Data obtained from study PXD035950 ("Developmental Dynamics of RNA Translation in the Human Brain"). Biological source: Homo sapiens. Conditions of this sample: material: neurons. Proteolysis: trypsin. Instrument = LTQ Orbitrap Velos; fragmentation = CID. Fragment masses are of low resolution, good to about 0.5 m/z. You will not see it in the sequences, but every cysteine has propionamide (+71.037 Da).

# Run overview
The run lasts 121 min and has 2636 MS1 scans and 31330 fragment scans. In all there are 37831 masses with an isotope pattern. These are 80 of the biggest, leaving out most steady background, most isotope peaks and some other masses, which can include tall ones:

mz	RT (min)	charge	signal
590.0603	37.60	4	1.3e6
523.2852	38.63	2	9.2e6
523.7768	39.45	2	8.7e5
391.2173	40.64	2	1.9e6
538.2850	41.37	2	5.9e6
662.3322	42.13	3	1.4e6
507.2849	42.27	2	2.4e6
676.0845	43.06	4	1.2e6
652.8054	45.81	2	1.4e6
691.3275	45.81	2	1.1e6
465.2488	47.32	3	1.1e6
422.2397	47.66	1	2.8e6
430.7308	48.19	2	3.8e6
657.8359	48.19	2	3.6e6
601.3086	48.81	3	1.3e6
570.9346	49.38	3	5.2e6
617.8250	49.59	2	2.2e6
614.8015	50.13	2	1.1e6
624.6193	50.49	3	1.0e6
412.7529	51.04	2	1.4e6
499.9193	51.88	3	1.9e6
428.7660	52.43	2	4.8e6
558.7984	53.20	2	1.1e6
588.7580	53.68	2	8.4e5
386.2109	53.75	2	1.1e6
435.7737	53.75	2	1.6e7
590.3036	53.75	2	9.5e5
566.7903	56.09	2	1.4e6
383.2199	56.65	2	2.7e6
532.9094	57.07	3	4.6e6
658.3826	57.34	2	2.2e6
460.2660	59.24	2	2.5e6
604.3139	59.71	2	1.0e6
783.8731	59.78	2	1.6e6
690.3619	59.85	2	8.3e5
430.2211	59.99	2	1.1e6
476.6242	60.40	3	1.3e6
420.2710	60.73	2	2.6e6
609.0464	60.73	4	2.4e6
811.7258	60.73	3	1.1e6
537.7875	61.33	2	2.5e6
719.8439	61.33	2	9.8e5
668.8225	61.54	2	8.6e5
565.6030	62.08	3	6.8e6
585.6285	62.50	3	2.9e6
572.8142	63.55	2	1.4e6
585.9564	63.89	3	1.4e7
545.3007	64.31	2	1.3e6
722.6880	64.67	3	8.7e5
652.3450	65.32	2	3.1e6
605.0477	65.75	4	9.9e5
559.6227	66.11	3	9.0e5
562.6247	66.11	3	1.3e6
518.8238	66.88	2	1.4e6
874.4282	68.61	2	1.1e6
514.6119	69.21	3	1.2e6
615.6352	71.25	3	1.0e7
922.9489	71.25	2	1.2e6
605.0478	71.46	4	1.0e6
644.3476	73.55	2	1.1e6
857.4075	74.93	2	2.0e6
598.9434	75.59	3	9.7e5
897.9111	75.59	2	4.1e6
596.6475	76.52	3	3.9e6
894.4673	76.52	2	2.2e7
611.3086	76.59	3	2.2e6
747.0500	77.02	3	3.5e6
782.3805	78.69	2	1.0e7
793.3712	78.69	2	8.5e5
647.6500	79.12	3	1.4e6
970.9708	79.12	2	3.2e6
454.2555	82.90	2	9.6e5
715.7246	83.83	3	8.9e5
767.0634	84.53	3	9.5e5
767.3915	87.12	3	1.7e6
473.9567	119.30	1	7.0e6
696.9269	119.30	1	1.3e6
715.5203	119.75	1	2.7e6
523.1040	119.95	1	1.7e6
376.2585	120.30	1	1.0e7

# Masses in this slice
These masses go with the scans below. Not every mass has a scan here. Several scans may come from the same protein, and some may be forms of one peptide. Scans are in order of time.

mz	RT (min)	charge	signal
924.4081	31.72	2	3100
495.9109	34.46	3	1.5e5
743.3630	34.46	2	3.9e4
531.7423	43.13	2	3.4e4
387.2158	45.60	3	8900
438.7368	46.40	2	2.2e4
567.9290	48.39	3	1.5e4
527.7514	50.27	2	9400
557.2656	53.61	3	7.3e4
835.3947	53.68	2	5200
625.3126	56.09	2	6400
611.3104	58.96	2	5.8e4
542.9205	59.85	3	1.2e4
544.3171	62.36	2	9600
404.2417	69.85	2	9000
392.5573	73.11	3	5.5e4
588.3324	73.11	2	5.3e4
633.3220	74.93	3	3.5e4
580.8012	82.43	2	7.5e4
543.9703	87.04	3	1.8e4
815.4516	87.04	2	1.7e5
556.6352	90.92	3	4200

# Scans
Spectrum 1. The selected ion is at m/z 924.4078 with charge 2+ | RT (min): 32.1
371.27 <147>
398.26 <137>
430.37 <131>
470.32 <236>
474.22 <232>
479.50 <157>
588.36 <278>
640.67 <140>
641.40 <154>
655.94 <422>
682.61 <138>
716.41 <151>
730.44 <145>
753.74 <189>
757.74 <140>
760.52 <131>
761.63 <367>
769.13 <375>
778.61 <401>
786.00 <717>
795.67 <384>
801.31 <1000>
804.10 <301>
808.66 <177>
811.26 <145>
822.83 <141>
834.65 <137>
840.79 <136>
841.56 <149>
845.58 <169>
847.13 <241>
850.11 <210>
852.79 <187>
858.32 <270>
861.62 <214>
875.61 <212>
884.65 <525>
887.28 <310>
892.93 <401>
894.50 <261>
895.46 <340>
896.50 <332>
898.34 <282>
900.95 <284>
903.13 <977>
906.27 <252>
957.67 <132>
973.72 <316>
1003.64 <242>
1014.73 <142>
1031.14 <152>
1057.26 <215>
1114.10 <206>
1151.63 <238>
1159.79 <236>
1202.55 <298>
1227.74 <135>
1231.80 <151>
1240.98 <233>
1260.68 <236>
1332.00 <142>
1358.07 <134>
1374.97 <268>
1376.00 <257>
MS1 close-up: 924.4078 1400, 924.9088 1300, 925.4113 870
Likeliest peptide: M(ox)IGQATAADQEKNPEGDG (confidence 0.99)
Protein: Protein AF1q (MLLT11, Q13015)
Ion assignments: {"y5": 474.22, "y6": 588.36, "y7": 716.41, "b8": 760.52, "b15 2+": 801.31, "y8": 845.58, "b9": 875.61, "b17 2+": 887.28, "y9": 973.72, "b10": 1003.64, "y11": 1159.79, "b12": 1260.68, "y13": 1332.00, "b13": 1374.97, "b13 iso1": 1376.00}

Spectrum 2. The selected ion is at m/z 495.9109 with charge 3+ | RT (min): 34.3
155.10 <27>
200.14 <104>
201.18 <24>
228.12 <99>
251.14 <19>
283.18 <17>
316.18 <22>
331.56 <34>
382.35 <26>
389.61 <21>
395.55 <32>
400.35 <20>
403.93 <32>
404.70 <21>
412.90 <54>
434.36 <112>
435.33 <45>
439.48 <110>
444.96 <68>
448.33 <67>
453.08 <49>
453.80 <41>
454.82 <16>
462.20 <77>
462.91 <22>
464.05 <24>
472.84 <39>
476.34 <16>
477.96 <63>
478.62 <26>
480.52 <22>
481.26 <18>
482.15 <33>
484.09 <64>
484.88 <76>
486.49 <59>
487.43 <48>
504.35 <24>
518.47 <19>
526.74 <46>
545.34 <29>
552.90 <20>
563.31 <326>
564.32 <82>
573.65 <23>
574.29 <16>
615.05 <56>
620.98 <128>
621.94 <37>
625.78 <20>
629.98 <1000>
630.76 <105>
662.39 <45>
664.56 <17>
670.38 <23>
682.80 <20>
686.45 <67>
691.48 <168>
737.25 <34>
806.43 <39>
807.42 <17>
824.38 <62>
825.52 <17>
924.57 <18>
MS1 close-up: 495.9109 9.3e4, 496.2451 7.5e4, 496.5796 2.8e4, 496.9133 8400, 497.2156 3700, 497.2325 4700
Likeliest peptide: NIIHGSDSVESAEK (confidence 0.99)
Protein: Nucleoside diphosphate kinase A (NME1, P15531)
Ion assignments: {"a2": 200.14, "b2": 228.12, "y4": 434.36, "y4 iso1": 435.33, "b9 2+": 462.20, "b10 2+": 526.74, "y5-H2O": 545.34, "y5": 563.31, "y5 iso1": 564.32, "y12-H2O 2+": 620.98, "y12 2+": 629.98, "y6": 662.39, "b13 2+": 670.38, "y13 2+": 686.45, "b8": 824.38, "b8 iso1": 825.52}

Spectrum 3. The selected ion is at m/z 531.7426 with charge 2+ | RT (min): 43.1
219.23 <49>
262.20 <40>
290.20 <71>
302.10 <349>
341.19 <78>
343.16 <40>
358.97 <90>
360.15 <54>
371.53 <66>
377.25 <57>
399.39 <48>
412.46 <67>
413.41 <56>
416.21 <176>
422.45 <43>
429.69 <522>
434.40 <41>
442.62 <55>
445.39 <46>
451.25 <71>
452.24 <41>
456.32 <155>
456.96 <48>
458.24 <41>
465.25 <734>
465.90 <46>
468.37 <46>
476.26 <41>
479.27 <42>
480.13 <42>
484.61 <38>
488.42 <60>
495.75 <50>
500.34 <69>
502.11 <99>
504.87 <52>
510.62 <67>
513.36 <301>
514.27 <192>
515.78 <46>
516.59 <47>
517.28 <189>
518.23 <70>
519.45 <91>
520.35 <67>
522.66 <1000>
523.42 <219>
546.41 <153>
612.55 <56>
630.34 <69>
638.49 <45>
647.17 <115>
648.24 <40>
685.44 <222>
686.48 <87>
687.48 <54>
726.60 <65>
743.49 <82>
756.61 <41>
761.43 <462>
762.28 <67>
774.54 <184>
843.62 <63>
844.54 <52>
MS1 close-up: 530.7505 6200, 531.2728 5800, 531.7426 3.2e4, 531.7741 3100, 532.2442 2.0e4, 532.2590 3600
Likeliest peptide: VM(ox)LGETNPAD (confidence 0.70)
Protein: Nucleoside diphosphate kinase A (NME1, P15531) (or a close relative), if the peptide is right
Ion assignments: {"a2": 219.23, "y3": 302.10, "y4": 416.21, "y5": 517.28, "y5 iso1": 518.23, "prec-H2O 2+": 522.66, "b5": 546.41, "b6": 647.17, "b6 iso1": 648.24, "y7-H2O": 685.44, "y7-H2O iso1": 686.48, "b7-H2O": 743.49, "b7": 761.43, "b7 iso1": 762.28}

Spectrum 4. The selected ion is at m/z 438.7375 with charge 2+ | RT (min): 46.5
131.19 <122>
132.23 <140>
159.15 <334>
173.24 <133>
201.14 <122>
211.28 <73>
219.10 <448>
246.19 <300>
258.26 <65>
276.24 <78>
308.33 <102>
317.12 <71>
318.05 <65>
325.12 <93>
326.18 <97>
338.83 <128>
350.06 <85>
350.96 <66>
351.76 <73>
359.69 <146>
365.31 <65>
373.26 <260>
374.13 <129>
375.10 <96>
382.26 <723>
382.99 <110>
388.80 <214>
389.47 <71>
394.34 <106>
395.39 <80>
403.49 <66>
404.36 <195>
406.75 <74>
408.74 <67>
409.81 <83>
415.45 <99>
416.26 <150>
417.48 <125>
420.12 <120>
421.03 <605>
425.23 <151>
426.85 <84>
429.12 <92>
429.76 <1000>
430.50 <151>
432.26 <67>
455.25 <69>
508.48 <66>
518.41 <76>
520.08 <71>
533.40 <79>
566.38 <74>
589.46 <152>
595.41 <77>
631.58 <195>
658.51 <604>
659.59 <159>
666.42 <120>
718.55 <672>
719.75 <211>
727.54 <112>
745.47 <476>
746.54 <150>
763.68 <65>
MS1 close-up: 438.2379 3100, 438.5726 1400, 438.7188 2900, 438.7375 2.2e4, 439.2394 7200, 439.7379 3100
Likeliest peptide: SAEKEISL (confidence 0.99)
Protein: a variant or close relative of Nucleoside diphosphate kinase A (NME1, P15531)
Ion assignments: {"a2": 131.19, "y1": 132.23, "b2": 159.15, "y2": 219.10, "b4": 416.26, "prec-H2O 2+": 429.76, "y5": 589.46, "b6": 658.51, "b6 iso1": 659.59, "y6": 718.55, "y6 iso1": 719.75, "b7-H2O": 727.54, "b7": 745.47, "b7 iso1": 746.54}

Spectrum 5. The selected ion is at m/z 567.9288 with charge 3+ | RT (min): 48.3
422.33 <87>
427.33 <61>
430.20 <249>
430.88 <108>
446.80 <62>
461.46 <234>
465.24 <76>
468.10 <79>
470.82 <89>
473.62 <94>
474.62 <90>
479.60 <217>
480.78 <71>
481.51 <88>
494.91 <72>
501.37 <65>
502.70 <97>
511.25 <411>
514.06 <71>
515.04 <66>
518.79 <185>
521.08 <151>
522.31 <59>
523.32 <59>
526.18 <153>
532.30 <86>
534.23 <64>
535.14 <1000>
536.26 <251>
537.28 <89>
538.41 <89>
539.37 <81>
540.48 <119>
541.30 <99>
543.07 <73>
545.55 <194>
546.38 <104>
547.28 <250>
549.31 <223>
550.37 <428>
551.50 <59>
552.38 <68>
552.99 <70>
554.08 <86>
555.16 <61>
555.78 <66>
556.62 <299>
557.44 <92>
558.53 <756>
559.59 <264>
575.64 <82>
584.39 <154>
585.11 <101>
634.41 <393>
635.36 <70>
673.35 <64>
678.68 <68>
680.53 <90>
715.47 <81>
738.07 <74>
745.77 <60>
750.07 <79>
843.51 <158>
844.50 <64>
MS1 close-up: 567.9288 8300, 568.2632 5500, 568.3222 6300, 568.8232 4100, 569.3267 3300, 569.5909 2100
Likeliest peptide: GETHLW(diox)SPQVSEDGK (confidence 0.85)
Protein: Isoform 2 of PDZ and LIM domain protein 3 (PDLIM3, Q53GG5-2) (or a close relative)
Ion assignments: {"b7 2+": 422.33, "y8 2+ or y4-H2O": 430.20, "b8 2+": 470.82, "y5 or b9 2+": 535.14, "b10 2+": 584.39, "y6": 634.41, "y6 iso1": 635.36, "b7": 843.51, "b7 iso1": 844.50}

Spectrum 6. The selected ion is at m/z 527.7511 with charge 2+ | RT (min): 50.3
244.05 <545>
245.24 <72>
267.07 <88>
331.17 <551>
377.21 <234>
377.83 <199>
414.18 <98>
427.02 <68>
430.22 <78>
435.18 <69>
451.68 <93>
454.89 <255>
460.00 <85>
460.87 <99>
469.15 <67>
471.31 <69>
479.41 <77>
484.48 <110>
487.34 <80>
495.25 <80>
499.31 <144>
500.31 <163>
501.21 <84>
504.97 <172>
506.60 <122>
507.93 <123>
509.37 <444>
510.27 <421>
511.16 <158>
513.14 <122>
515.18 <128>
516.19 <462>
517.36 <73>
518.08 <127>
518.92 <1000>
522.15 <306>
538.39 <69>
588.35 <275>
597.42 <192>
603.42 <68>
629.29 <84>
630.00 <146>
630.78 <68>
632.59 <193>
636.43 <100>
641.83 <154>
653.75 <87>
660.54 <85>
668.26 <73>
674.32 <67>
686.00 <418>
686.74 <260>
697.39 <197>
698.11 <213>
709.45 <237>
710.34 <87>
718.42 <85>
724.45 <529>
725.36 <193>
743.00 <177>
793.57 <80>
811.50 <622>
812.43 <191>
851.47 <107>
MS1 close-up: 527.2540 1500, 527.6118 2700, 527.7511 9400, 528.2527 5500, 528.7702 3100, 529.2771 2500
Likeliest peptide: GETHLWSPQ (confidence 0.99)
Protein: Isoform 2 of PDZ and LIM domain protein 3 (PDLIM3, Q53GG5-2) (or a close relative)
Ion assignments: {"y2": 244.05, "y3": 331.17, "y8 2+ or y4-H2O": 499.31, "prec-H2O 2+": 518.92, "b5": 538.39, "b6": 724.45, "b6 iso1": 725.36, "b7": 811.50, "b7 iso1": 812.43, "y7-NH3": 851.47}

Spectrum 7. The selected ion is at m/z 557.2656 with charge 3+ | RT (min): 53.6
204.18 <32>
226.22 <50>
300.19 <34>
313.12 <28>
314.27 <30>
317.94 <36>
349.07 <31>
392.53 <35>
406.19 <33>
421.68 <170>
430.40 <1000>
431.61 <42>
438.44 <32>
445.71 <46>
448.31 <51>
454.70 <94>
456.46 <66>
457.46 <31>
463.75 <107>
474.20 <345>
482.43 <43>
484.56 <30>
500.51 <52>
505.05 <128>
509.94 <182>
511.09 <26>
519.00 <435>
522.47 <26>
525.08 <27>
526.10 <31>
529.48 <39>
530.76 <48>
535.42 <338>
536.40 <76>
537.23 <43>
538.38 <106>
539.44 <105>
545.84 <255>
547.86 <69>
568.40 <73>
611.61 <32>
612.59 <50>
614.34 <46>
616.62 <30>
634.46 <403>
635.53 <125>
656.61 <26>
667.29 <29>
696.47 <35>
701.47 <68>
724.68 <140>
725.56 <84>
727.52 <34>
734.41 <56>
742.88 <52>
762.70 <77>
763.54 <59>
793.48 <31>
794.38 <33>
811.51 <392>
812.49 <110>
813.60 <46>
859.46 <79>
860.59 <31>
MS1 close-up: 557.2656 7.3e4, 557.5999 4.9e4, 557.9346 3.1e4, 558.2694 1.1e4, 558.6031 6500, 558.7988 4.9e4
Against scan 5, the neutral mass is about 31.99 Da lighter. Shared peaks include scan 5's y6. Shifted by that mass, divided by the ion's charge: that scan's b7 to 811.51, b8 2+ to 454.70.
Likeliest peptide: GETHLWSPQVSEDGK (confidence 0.99)
Protein: Isoform 2 of PDZ and LIM domain protein 3 (PDLIM3, Q53GG5-2) (or a close relative)
Ion assignments: {"y2": 204.18, "y8-H2O 2+ or y8-NH3 2+": 421.68, "y8 2+": 430.40, "y4": 448.31, "b8 2+": 454.70, "y9 2+": 474.20, "b9-H2O 2+": 509.94, "b9 2+": 519.00, "y5": 535.42, "y5 iso1": 536.40, "b5": 538.38, "y6": 634.46, "y6 iso1": 635.53, "b7": 811.51, "b7 iso1": 812.49, "y8": 859.46, "y8 iso1": 860.59}

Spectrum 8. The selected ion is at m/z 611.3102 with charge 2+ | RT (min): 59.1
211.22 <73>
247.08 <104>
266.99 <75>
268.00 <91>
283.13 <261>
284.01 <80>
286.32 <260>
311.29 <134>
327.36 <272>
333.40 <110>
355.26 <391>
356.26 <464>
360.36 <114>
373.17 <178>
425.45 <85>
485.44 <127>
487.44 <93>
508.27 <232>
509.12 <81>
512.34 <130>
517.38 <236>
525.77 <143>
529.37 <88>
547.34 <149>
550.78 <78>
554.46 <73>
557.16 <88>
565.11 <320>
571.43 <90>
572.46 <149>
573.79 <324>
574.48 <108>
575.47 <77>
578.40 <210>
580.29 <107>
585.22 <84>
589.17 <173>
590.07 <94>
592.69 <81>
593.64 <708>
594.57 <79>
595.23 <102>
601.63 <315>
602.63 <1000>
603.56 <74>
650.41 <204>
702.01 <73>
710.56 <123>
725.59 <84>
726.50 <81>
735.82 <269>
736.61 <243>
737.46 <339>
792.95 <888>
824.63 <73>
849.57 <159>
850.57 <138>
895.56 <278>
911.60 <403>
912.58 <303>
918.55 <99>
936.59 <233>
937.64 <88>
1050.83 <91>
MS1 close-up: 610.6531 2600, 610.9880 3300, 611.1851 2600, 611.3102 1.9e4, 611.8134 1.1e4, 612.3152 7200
Likeliest peptide: QVVSASYNSPIG (confidence 0.99)
Protein: Isoform 2 of PDZ and LIM domain protein 3 (PDLIM3, Q53GG5-2) (or a close relative)
Ion assignments: {"b2-NH3": 211.22, "y3": 286.32, "b3": 327.36, "b5": 485.44, "y5": 487.44, "b6-H2O": 554.46, "b6": 572.46, "prec-H2O 2+": 602.63, "y6": 650.41, "y7": 737.46, "b8": 849.57, "y9": 895.56, "b9-H2O": 918.55, "b9": 936.59, "b9 iso1": 937.64}

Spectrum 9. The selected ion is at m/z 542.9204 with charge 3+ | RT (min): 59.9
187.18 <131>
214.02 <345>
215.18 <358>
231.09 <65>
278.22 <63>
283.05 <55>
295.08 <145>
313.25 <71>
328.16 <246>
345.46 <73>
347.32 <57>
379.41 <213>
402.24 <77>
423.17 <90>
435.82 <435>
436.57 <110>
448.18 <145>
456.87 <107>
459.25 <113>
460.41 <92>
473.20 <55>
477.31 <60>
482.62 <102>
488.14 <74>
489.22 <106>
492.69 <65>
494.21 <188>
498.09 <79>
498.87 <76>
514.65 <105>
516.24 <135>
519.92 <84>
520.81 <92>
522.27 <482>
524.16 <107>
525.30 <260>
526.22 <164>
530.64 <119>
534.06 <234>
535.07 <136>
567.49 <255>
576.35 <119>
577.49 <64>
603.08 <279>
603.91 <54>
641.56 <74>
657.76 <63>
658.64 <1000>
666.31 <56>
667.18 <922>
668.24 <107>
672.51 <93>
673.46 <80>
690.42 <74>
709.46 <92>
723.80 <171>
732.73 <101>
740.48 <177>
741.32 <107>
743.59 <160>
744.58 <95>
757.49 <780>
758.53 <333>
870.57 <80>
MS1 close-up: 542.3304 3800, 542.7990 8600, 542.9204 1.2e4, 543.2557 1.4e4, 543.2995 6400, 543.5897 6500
Likeliest peptide: FM(ox)QASEDLLKEHY (confidence 0.99)
Protein: Nucleoside diphosphate kinase A (NME1, P15531) (or a close relative)
Ion assignments: {"b2": 295.08, "b3": 423.17, "y3": 448.18, "y7 2+": 459.25, "b4": 494.21, "y8 2+": 524.16, "y9 2+": 567.49, "y4": 576.35, "y10 2+": 603.08, "y11 2+": 667.18, "b12 2+": 723.80, "y12 2+": 740.48}

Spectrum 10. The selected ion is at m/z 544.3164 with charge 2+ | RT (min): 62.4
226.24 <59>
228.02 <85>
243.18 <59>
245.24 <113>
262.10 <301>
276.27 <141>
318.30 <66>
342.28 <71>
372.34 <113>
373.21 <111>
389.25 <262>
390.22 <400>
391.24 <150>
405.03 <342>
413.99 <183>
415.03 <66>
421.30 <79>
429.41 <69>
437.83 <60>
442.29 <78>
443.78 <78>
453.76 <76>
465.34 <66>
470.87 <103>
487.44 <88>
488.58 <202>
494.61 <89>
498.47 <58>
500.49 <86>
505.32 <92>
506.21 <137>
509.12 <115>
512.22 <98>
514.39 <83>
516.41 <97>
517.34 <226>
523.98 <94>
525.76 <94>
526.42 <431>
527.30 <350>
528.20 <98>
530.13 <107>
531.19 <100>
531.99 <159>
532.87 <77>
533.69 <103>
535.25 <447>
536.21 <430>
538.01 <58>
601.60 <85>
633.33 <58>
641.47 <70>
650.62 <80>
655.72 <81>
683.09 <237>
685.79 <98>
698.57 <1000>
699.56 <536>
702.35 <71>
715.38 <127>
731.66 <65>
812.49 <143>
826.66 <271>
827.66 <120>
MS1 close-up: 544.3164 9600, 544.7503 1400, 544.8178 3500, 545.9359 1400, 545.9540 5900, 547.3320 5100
Likeliest peptide: FNQPLVITR (confidence 0.99)
Protein: Isoform 2 of PDZ and LIM domain protein 3 (PDLIM3, Q53GG5-2) (or a close relative)
Ion assignments: {"b2-NH3": 245.24, "b2": 262.10, "y2": 276.27, "b3-H2O or y3-NH3": 372.34, "y3": 389.25, "b3": 390.22, "b3 iso1": 391.24, "y7 2+": 413.99, "y8 2+": 470.87, "b4": 487.44, "y4": 488.58, "prec-H2O 2+": 535.25, "y5": 601.60, "y6": 698.57, "b7": 812.49, "y7": 826.66, "y7 iso1": 827.66}

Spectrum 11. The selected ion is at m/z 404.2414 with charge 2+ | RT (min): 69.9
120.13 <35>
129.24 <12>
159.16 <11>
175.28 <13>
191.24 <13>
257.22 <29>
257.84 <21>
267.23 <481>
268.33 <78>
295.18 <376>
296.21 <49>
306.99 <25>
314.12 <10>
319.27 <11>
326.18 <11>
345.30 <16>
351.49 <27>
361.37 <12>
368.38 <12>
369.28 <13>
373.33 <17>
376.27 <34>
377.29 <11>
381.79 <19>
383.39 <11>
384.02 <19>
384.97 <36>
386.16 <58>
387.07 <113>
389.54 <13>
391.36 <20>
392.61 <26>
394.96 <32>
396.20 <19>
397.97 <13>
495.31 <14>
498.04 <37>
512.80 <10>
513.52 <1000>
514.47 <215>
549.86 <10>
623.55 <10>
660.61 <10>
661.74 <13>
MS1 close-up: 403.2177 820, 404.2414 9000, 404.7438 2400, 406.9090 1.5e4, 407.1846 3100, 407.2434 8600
Likeliest peptide: FFPGLVK (confidence 0.80)
Protein: a variant or close relative of Nucleoside diphosphate kinase A (NME1, P15531), if the peptide is right
Ion assignments: {"y5 2+": 257.22, "a2": 267.23, "b2": 295.18, "y5": 513.52, "y5 iso1": 514.47}

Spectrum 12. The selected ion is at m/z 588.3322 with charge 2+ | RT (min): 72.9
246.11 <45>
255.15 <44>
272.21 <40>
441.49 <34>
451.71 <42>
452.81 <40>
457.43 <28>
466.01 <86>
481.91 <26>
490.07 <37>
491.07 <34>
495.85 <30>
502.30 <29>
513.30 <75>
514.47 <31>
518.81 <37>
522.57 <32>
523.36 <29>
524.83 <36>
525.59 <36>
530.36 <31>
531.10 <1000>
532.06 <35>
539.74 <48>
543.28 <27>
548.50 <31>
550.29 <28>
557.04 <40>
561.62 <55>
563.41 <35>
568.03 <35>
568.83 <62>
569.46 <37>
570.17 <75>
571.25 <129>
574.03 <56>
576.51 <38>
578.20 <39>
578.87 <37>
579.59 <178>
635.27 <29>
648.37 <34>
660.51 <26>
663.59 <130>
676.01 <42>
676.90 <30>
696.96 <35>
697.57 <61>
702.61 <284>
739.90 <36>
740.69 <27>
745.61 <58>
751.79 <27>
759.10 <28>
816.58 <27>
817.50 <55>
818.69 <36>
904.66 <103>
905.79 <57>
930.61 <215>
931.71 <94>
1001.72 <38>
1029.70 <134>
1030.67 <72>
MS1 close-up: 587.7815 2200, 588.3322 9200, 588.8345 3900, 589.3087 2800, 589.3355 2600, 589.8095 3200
Likeliest peptide: DRPFFPGLVK (confidence 0.98)
Protein: a variant or close relative of Nucleoside diphosphate kinase A (NME1, P15531)
Ion assignments: {"b2-NH3": 255.15, "b2": 272.21, "b8 2+": 466.01, "y9 2+": 531.10, "prec-H2O 2+": 579.59, "y6": 660.51, "b5": 663.59, "b7": 817.50, "b7 iso1": 818.69, "y8": 904.66, "y8 iso1": 905.79, "b8": 930.61, "b8 iso1": 931.71, "b9": 1029.70, "b9 iso1": 1030.67}

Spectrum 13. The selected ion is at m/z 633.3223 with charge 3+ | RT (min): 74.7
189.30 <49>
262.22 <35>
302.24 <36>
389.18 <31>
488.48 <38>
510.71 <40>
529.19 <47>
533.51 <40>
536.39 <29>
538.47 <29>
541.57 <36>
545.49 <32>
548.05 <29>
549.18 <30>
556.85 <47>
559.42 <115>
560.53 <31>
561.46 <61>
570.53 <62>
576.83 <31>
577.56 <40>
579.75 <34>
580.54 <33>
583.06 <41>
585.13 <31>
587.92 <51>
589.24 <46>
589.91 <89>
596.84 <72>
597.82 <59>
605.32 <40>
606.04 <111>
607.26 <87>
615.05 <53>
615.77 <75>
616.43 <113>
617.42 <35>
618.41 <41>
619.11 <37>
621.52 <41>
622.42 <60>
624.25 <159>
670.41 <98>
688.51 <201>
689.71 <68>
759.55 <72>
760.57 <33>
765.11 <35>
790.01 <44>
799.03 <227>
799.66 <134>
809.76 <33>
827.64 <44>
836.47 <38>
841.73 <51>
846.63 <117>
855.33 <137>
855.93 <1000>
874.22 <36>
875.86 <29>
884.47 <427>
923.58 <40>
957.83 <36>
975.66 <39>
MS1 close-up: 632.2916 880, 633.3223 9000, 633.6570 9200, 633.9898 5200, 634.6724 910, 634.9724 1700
Compared with scan 2, the neutral mass is about 412.23 Da heavier. The peaks in common include scan 2's b13 2+. Shifted by that mass: scan 2's y4 to 846.63 (y8 here), y5 to 975.66 (y9 here).
Likeliest peptide: NIIHGSDSVESAEKEIGL (confidence 0.90)
Protein: Nucleoside diphosphate kinase A (NME1, P15531)
Ion assignments: {"y2": 189.30, "y3": 302.24, "y9 2+": 488.48, "y5": 559.42, "y5 iso1": 560.53, "b12 2+": 606.04, "b6": 622.42, "b13 2+": 670.41, "y6": 688.51, "y7": 759.55, "y7 iso1": 760.57, "b15 2+": 799.03, "y8": 846.63, "b16 2+": 855.33, "b9": 923.58, "y9": 975.66}

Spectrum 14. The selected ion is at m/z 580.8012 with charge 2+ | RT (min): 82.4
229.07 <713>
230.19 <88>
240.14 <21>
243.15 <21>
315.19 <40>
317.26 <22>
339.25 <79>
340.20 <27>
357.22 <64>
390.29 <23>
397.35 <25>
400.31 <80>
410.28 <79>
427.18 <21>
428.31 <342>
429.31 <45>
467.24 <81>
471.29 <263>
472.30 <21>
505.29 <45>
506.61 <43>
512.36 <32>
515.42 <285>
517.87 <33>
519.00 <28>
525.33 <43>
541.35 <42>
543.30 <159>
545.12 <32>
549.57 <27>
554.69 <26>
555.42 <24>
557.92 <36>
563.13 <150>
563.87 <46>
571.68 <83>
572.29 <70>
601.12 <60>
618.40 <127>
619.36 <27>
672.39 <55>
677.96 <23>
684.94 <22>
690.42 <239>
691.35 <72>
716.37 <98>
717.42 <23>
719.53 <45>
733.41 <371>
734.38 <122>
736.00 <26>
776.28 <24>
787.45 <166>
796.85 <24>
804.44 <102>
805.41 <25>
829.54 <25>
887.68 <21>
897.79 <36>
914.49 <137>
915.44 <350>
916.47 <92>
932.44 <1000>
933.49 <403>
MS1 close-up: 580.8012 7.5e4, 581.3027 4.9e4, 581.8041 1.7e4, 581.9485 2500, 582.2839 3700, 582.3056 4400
Likeliest peptide: LSGGIDFNQPL (confidence 0.99)
Protein: Isoform 2 of PDZ and LIM domain protein 3 (PDLIM3, Q53GG5-2) (or a close relative)
Ion assignments: {"y2": 229.07, "b3-H2O": 240.14, "b4": 315.19, "y3-H2O": 339.25, "y3": 357.22, "a5": 400.31, "b5-H2O": 410.28, "b5": 428.31, "b5 iso1": 429.31, "y4": 471.29, "y4 iso1": 472.30, "b6-H2O": 525.33, "b6": 543.30, "prec-H2O 2+": 571.68, "y5": 618.40, "y5 iso1": 619.36, "b7-H2O": 672.39, "b7": 690.42, "b7 iso1": 691.35, "y6-NH3": 716.37, "y6-NH3 iso1": 717.42, "y6": 733.41, "y6 iso1": 734.38, "b8-NH3": 787.45, "b8": 804.44, "b8 iso1": 805.41, "y7-NH3": 829.54, "b9-H2O": 914.49, "b9-NH3": 915.44, "b9-NH3 iso1": 916.47, "b9": 932.44, "b9 iso1": 933.49}

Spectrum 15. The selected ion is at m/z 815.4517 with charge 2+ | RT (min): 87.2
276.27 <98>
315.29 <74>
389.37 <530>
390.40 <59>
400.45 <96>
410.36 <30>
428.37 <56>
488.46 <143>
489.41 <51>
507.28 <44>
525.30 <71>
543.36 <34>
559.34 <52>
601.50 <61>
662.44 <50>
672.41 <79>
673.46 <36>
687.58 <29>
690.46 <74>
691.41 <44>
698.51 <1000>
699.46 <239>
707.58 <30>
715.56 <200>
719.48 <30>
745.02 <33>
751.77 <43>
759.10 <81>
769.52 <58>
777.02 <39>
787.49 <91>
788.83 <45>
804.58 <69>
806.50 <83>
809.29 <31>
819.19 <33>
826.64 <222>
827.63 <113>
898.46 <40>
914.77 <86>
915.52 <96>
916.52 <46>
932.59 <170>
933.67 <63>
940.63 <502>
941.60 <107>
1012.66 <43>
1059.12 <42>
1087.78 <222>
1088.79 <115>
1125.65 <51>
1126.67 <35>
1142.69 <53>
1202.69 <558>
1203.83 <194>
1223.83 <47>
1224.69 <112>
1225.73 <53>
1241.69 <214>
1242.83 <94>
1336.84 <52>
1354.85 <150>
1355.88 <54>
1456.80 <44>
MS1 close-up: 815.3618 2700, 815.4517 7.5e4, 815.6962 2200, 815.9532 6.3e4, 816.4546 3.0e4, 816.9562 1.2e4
Relative to scan 14, the neutral mass is about 469.30 Da heavier. Shared peaks include that scan's b4, b5, b6, b7, b8 and b9. Shifted by that mass: that scan's y2 to 698.51 (y6 here), y3 to 826.64 (y7 here), y4 to 940.63 (y8 here), y5 to 1087.78 (y9 here), y6 to 1202.69 (y10 here).
Likeliest peptide: LSGGIDFNQPLVITR (confidence 0.99)
Protein: Isoform 2 of PDZ and LIM domain protein 3 (PDLIM3, Q53GG5-2) (or a close relative)
Ion assignments: {"y2": 276.27, "b4": 315.29, "y3": 389.37, "y3 iso1": 390.40, "a5": 400.45, "b5-H2O": 410.36, "b5": 428.37, "y4": 488.46, "y4 iso1": 489.41, "b6-H2O": 525.30, "b6": 543.36, "y5": 601.50, "a7": 662.44, "b7-H2O": 672.41, "b7": 690.46, "b7 iso1": 691.41, "y6": 698.51, "y6 iso1": 699.46, "y13 2+": 715.56, "y14 2+": 759.10, "b8-NH3": 787.49, "b8": 804.58, "prec-H2O 2+": 806.50, "y7": 826.64, "y7 iso1": 827.63, "b9-NH3": 915.52, "b9-NH3 iso1": 916.52, "b9": 932.59, "b9 iso1": 933.67, "y8": 940.63, "y8 iso1": 941.60, "b10-NH3": 1012.66, "y9": 1087.78, "y9 iso1": 1088.79, "b11-NH3": 1125.65, "b11-NH3 iso1": 1126.67, "b11": 1142.69, "y10": 1202.69, "y10 iso1": 1203.83, "b12-H2O": 1223.83, "b12-NH3": 1224.69, "b12-NH3 iso1": 1225.73, "b12": 1241.69, "b12 iso1": 1242.83, "b13-H2O": 1336.84, "b13": 1354.85}

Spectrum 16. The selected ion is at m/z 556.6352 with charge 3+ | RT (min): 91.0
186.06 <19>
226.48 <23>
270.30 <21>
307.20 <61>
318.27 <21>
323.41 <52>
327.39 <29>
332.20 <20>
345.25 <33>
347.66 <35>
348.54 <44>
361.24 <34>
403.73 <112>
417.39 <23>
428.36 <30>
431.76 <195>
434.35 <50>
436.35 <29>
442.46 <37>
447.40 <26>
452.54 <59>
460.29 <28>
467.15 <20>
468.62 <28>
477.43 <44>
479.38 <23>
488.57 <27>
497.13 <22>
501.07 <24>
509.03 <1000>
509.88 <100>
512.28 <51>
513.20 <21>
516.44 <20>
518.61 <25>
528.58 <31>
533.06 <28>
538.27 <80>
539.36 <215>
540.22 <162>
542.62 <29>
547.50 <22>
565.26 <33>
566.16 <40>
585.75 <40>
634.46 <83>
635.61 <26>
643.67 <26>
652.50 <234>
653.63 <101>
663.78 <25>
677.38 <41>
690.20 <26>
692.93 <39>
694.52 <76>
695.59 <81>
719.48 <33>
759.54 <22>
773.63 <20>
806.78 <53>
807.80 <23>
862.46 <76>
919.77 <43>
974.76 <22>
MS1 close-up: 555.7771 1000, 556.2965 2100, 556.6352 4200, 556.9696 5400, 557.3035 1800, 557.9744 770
Likeliest peptide: PQTVILPGPAPW(diox)GFR (confidence 0.85)
Protein: Isoform 2 of PDZ and LIM domain protein 3 (PDLIM3, Q53GG5-2) (or a close relative)
Ion assignments: {"b3": 327.39, "b8 2+": 403.73, "y7 2+": 431.76, "y9 2+": 509.03, "b5": 539.36, "b6-H2O": 634.46, "b6-H2O iso1": 635.61, "b6": 652.50, "b6 iso1": 653.63, "y5": 694.52, "y7": 862.46, "b10": 974.76}

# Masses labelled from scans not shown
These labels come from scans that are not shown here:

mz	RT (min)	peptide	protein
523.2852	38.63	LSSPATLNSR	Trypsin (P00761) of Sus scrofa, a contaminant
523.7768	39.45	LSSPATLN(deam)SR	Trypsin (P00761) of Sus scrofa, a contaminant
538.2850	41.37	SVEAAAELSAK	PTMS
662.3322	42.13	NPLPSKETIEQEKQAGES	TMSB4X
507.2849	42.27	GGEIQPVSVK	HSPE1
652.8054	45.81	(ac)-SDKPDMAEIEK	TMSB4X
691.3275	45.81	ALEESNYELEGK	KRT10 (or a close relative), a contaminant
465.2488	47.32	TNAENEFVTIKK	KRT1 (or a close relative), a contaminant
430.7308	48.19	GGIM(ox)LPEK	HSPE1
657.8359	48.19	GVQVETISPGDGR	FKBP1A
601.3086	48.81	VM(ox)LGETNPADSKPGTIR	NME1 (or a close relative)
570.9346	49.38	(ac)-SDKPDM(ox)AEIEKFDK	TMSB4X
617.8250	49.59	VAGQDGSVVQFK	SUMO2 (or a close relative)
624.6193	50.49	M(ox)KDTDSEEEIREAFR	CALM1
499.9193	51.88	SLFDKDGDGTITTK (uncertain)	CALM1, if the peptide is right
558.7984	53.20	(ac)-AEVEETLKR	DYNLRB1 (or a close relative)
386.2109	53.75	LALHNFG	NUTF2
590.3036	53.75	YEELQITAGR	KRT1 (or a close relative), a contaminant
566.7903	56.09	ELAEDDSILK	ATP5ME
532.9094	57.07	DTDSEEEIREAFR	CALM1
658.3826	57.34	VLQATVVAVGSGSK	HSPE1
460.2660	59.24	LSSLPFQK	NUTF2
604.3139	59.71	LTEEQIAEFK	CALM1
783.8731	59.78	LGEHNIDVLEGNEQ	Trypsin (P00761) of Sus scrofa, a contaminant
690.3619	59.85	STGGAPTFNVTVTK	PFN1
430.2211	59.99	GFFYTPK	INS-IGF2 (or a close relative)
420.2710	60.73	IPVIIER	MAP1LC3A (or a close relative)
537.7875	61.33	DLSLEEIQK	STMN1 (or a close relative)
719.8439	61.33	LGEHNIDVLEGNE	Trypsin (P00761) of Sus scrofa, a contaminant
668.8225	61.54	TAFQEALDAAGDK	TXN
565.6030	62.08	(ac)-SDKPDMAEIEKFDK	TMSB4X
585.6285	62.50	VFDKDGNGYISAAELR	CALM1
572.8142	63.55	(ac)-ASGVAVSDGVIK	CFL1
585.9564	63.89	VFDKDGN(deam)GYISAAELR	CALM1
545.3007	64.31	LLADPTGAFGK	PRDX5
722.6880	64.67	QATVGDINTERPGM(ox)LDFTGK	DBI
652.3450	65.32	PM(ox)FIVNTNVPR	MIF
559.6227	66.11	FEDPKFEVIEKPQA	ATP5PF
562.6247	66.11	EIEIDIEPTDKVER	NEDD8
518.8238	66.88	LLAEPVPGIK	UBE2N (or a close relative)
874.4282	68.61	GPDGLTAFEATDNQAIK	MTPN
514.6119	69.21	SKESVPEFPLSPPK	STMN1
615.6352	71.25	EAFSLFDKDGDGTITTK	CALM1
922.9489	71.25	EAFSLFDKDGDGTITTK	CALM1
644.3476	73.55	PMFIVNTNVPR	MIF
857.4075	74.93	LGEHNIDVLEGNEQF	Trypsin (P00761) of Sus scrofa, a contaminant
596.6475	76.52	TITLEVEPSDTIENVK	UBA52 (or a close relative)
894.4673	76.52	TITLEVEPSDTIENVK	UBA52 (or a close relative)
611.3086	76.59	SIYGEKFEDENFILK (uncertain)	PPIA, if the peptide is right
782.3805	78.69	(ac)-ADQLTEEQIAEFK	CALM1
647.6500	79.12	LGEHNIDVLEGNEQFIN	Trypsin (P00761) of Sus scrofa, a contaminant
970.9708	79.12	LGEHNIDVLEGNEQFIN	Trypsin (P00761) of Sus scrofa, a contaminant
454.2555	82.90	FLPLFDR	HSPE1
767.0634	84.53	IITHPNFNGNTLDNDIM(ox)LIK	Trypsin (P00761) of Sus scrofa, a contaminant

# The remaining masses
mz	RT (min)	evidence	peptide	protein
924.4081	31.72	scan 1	M(ox)IGQATAADQEKNPEGDG	MLLT11
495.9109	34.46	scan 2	NIIHGSDSVESAEK	NME1
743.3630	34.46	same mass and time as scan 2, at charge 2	NIIHGSDSVESAEK	NME1
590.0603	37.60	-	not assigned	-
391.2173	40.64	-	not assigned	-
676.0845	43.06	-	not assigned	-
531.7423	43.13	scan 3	VM(ox)LGETNPAD (uncertain)	NME1 (or a close relative), if the peptide is right
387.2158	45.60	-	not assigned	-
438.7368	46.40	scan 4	SAEKEISL	a variant or close relative of NME1
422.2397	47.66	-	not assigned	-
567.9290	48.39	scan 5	GETHLW(diox)SPQVSEDGK	PDLIM3 (or a close relative)
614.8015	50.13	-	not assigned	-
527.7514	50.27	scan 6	GETHLWSPQ	PDLIM3 (or a close relative)
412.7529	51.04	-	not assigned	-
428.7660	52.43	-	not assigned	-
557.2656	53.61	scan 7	GETHLWSPQVSEDGK	PDLIM3 (or a close relative)
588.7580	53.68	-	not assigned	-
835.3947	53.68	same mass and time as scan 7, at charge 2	GETHLWSPQVSEDGK	PDLIM3 (or a close relative)
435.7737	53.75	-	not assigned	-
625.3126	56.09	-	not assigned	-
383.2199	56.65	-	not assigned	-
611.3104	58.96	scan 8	QVVSASYNSPIG	PDLIM3 (or a close relative)
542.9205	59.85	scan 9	FM(ox)QASEDLLKEHY	NME1 (or a close relative)
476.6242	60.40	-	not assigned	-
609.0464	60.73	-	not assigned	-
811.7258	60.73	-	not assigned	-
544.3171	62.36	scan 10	FNQPLVITR	PDLIM3 (or a close relative)
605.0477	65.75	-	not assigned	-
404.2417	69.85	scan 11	FFPGLVK (uncertain)	a variant or close relative of NME1, if the peptide is right
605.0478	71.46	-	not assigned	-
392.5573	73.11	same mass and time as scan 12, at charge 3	DRPFFPGLVK	a variant or close relative of NME1
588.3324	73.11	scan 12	DRPFFPGLVK	a variant or close relative of NME1
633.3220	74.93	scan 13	NIIHGSDSVESAEKEIGL	NME1
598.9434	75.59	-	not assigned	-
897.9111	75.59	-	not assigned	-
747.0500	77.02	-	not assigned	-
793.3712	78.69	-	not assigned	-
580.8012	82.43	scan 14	LSGGIDFNQPL	PDLIM3 (or a close relative)
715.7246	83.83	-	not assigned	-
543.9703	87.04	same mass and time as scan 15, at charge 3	LSGGIDFNQPLVITR	PDLIM3 (or a close relative)
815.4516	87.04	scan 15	LSGGIDFNQPLVITR	PDLIM3 (or a close relative)
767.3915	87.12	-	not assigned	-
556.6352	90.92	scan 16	PQTVILPGPAPW(diox)GFR	PDLIM3 (or a close relative)
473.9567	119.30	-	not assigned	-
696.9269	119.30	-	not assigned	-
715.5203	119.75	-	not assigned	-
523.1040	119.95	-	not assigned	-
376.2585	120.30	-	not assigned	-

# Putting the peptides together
- Scans 2, 4, 9, 12 and 13: 5 peptides of Nucleoside diphosphate kinase A (NME1, P15531) or of its close relatives. Scans 3 and 11 may belong here too.
- Scans 5, 6, 7, 8, 10, 14, 15 and 16: 7 peptides of Isoform 2 of PDZ and LIM domain protein 3 (PDLIM3, Q53GG5-2). These scans cover residues 2-31, 83-97 and 137-148 of its 316 residues. Each could also come from a close relative.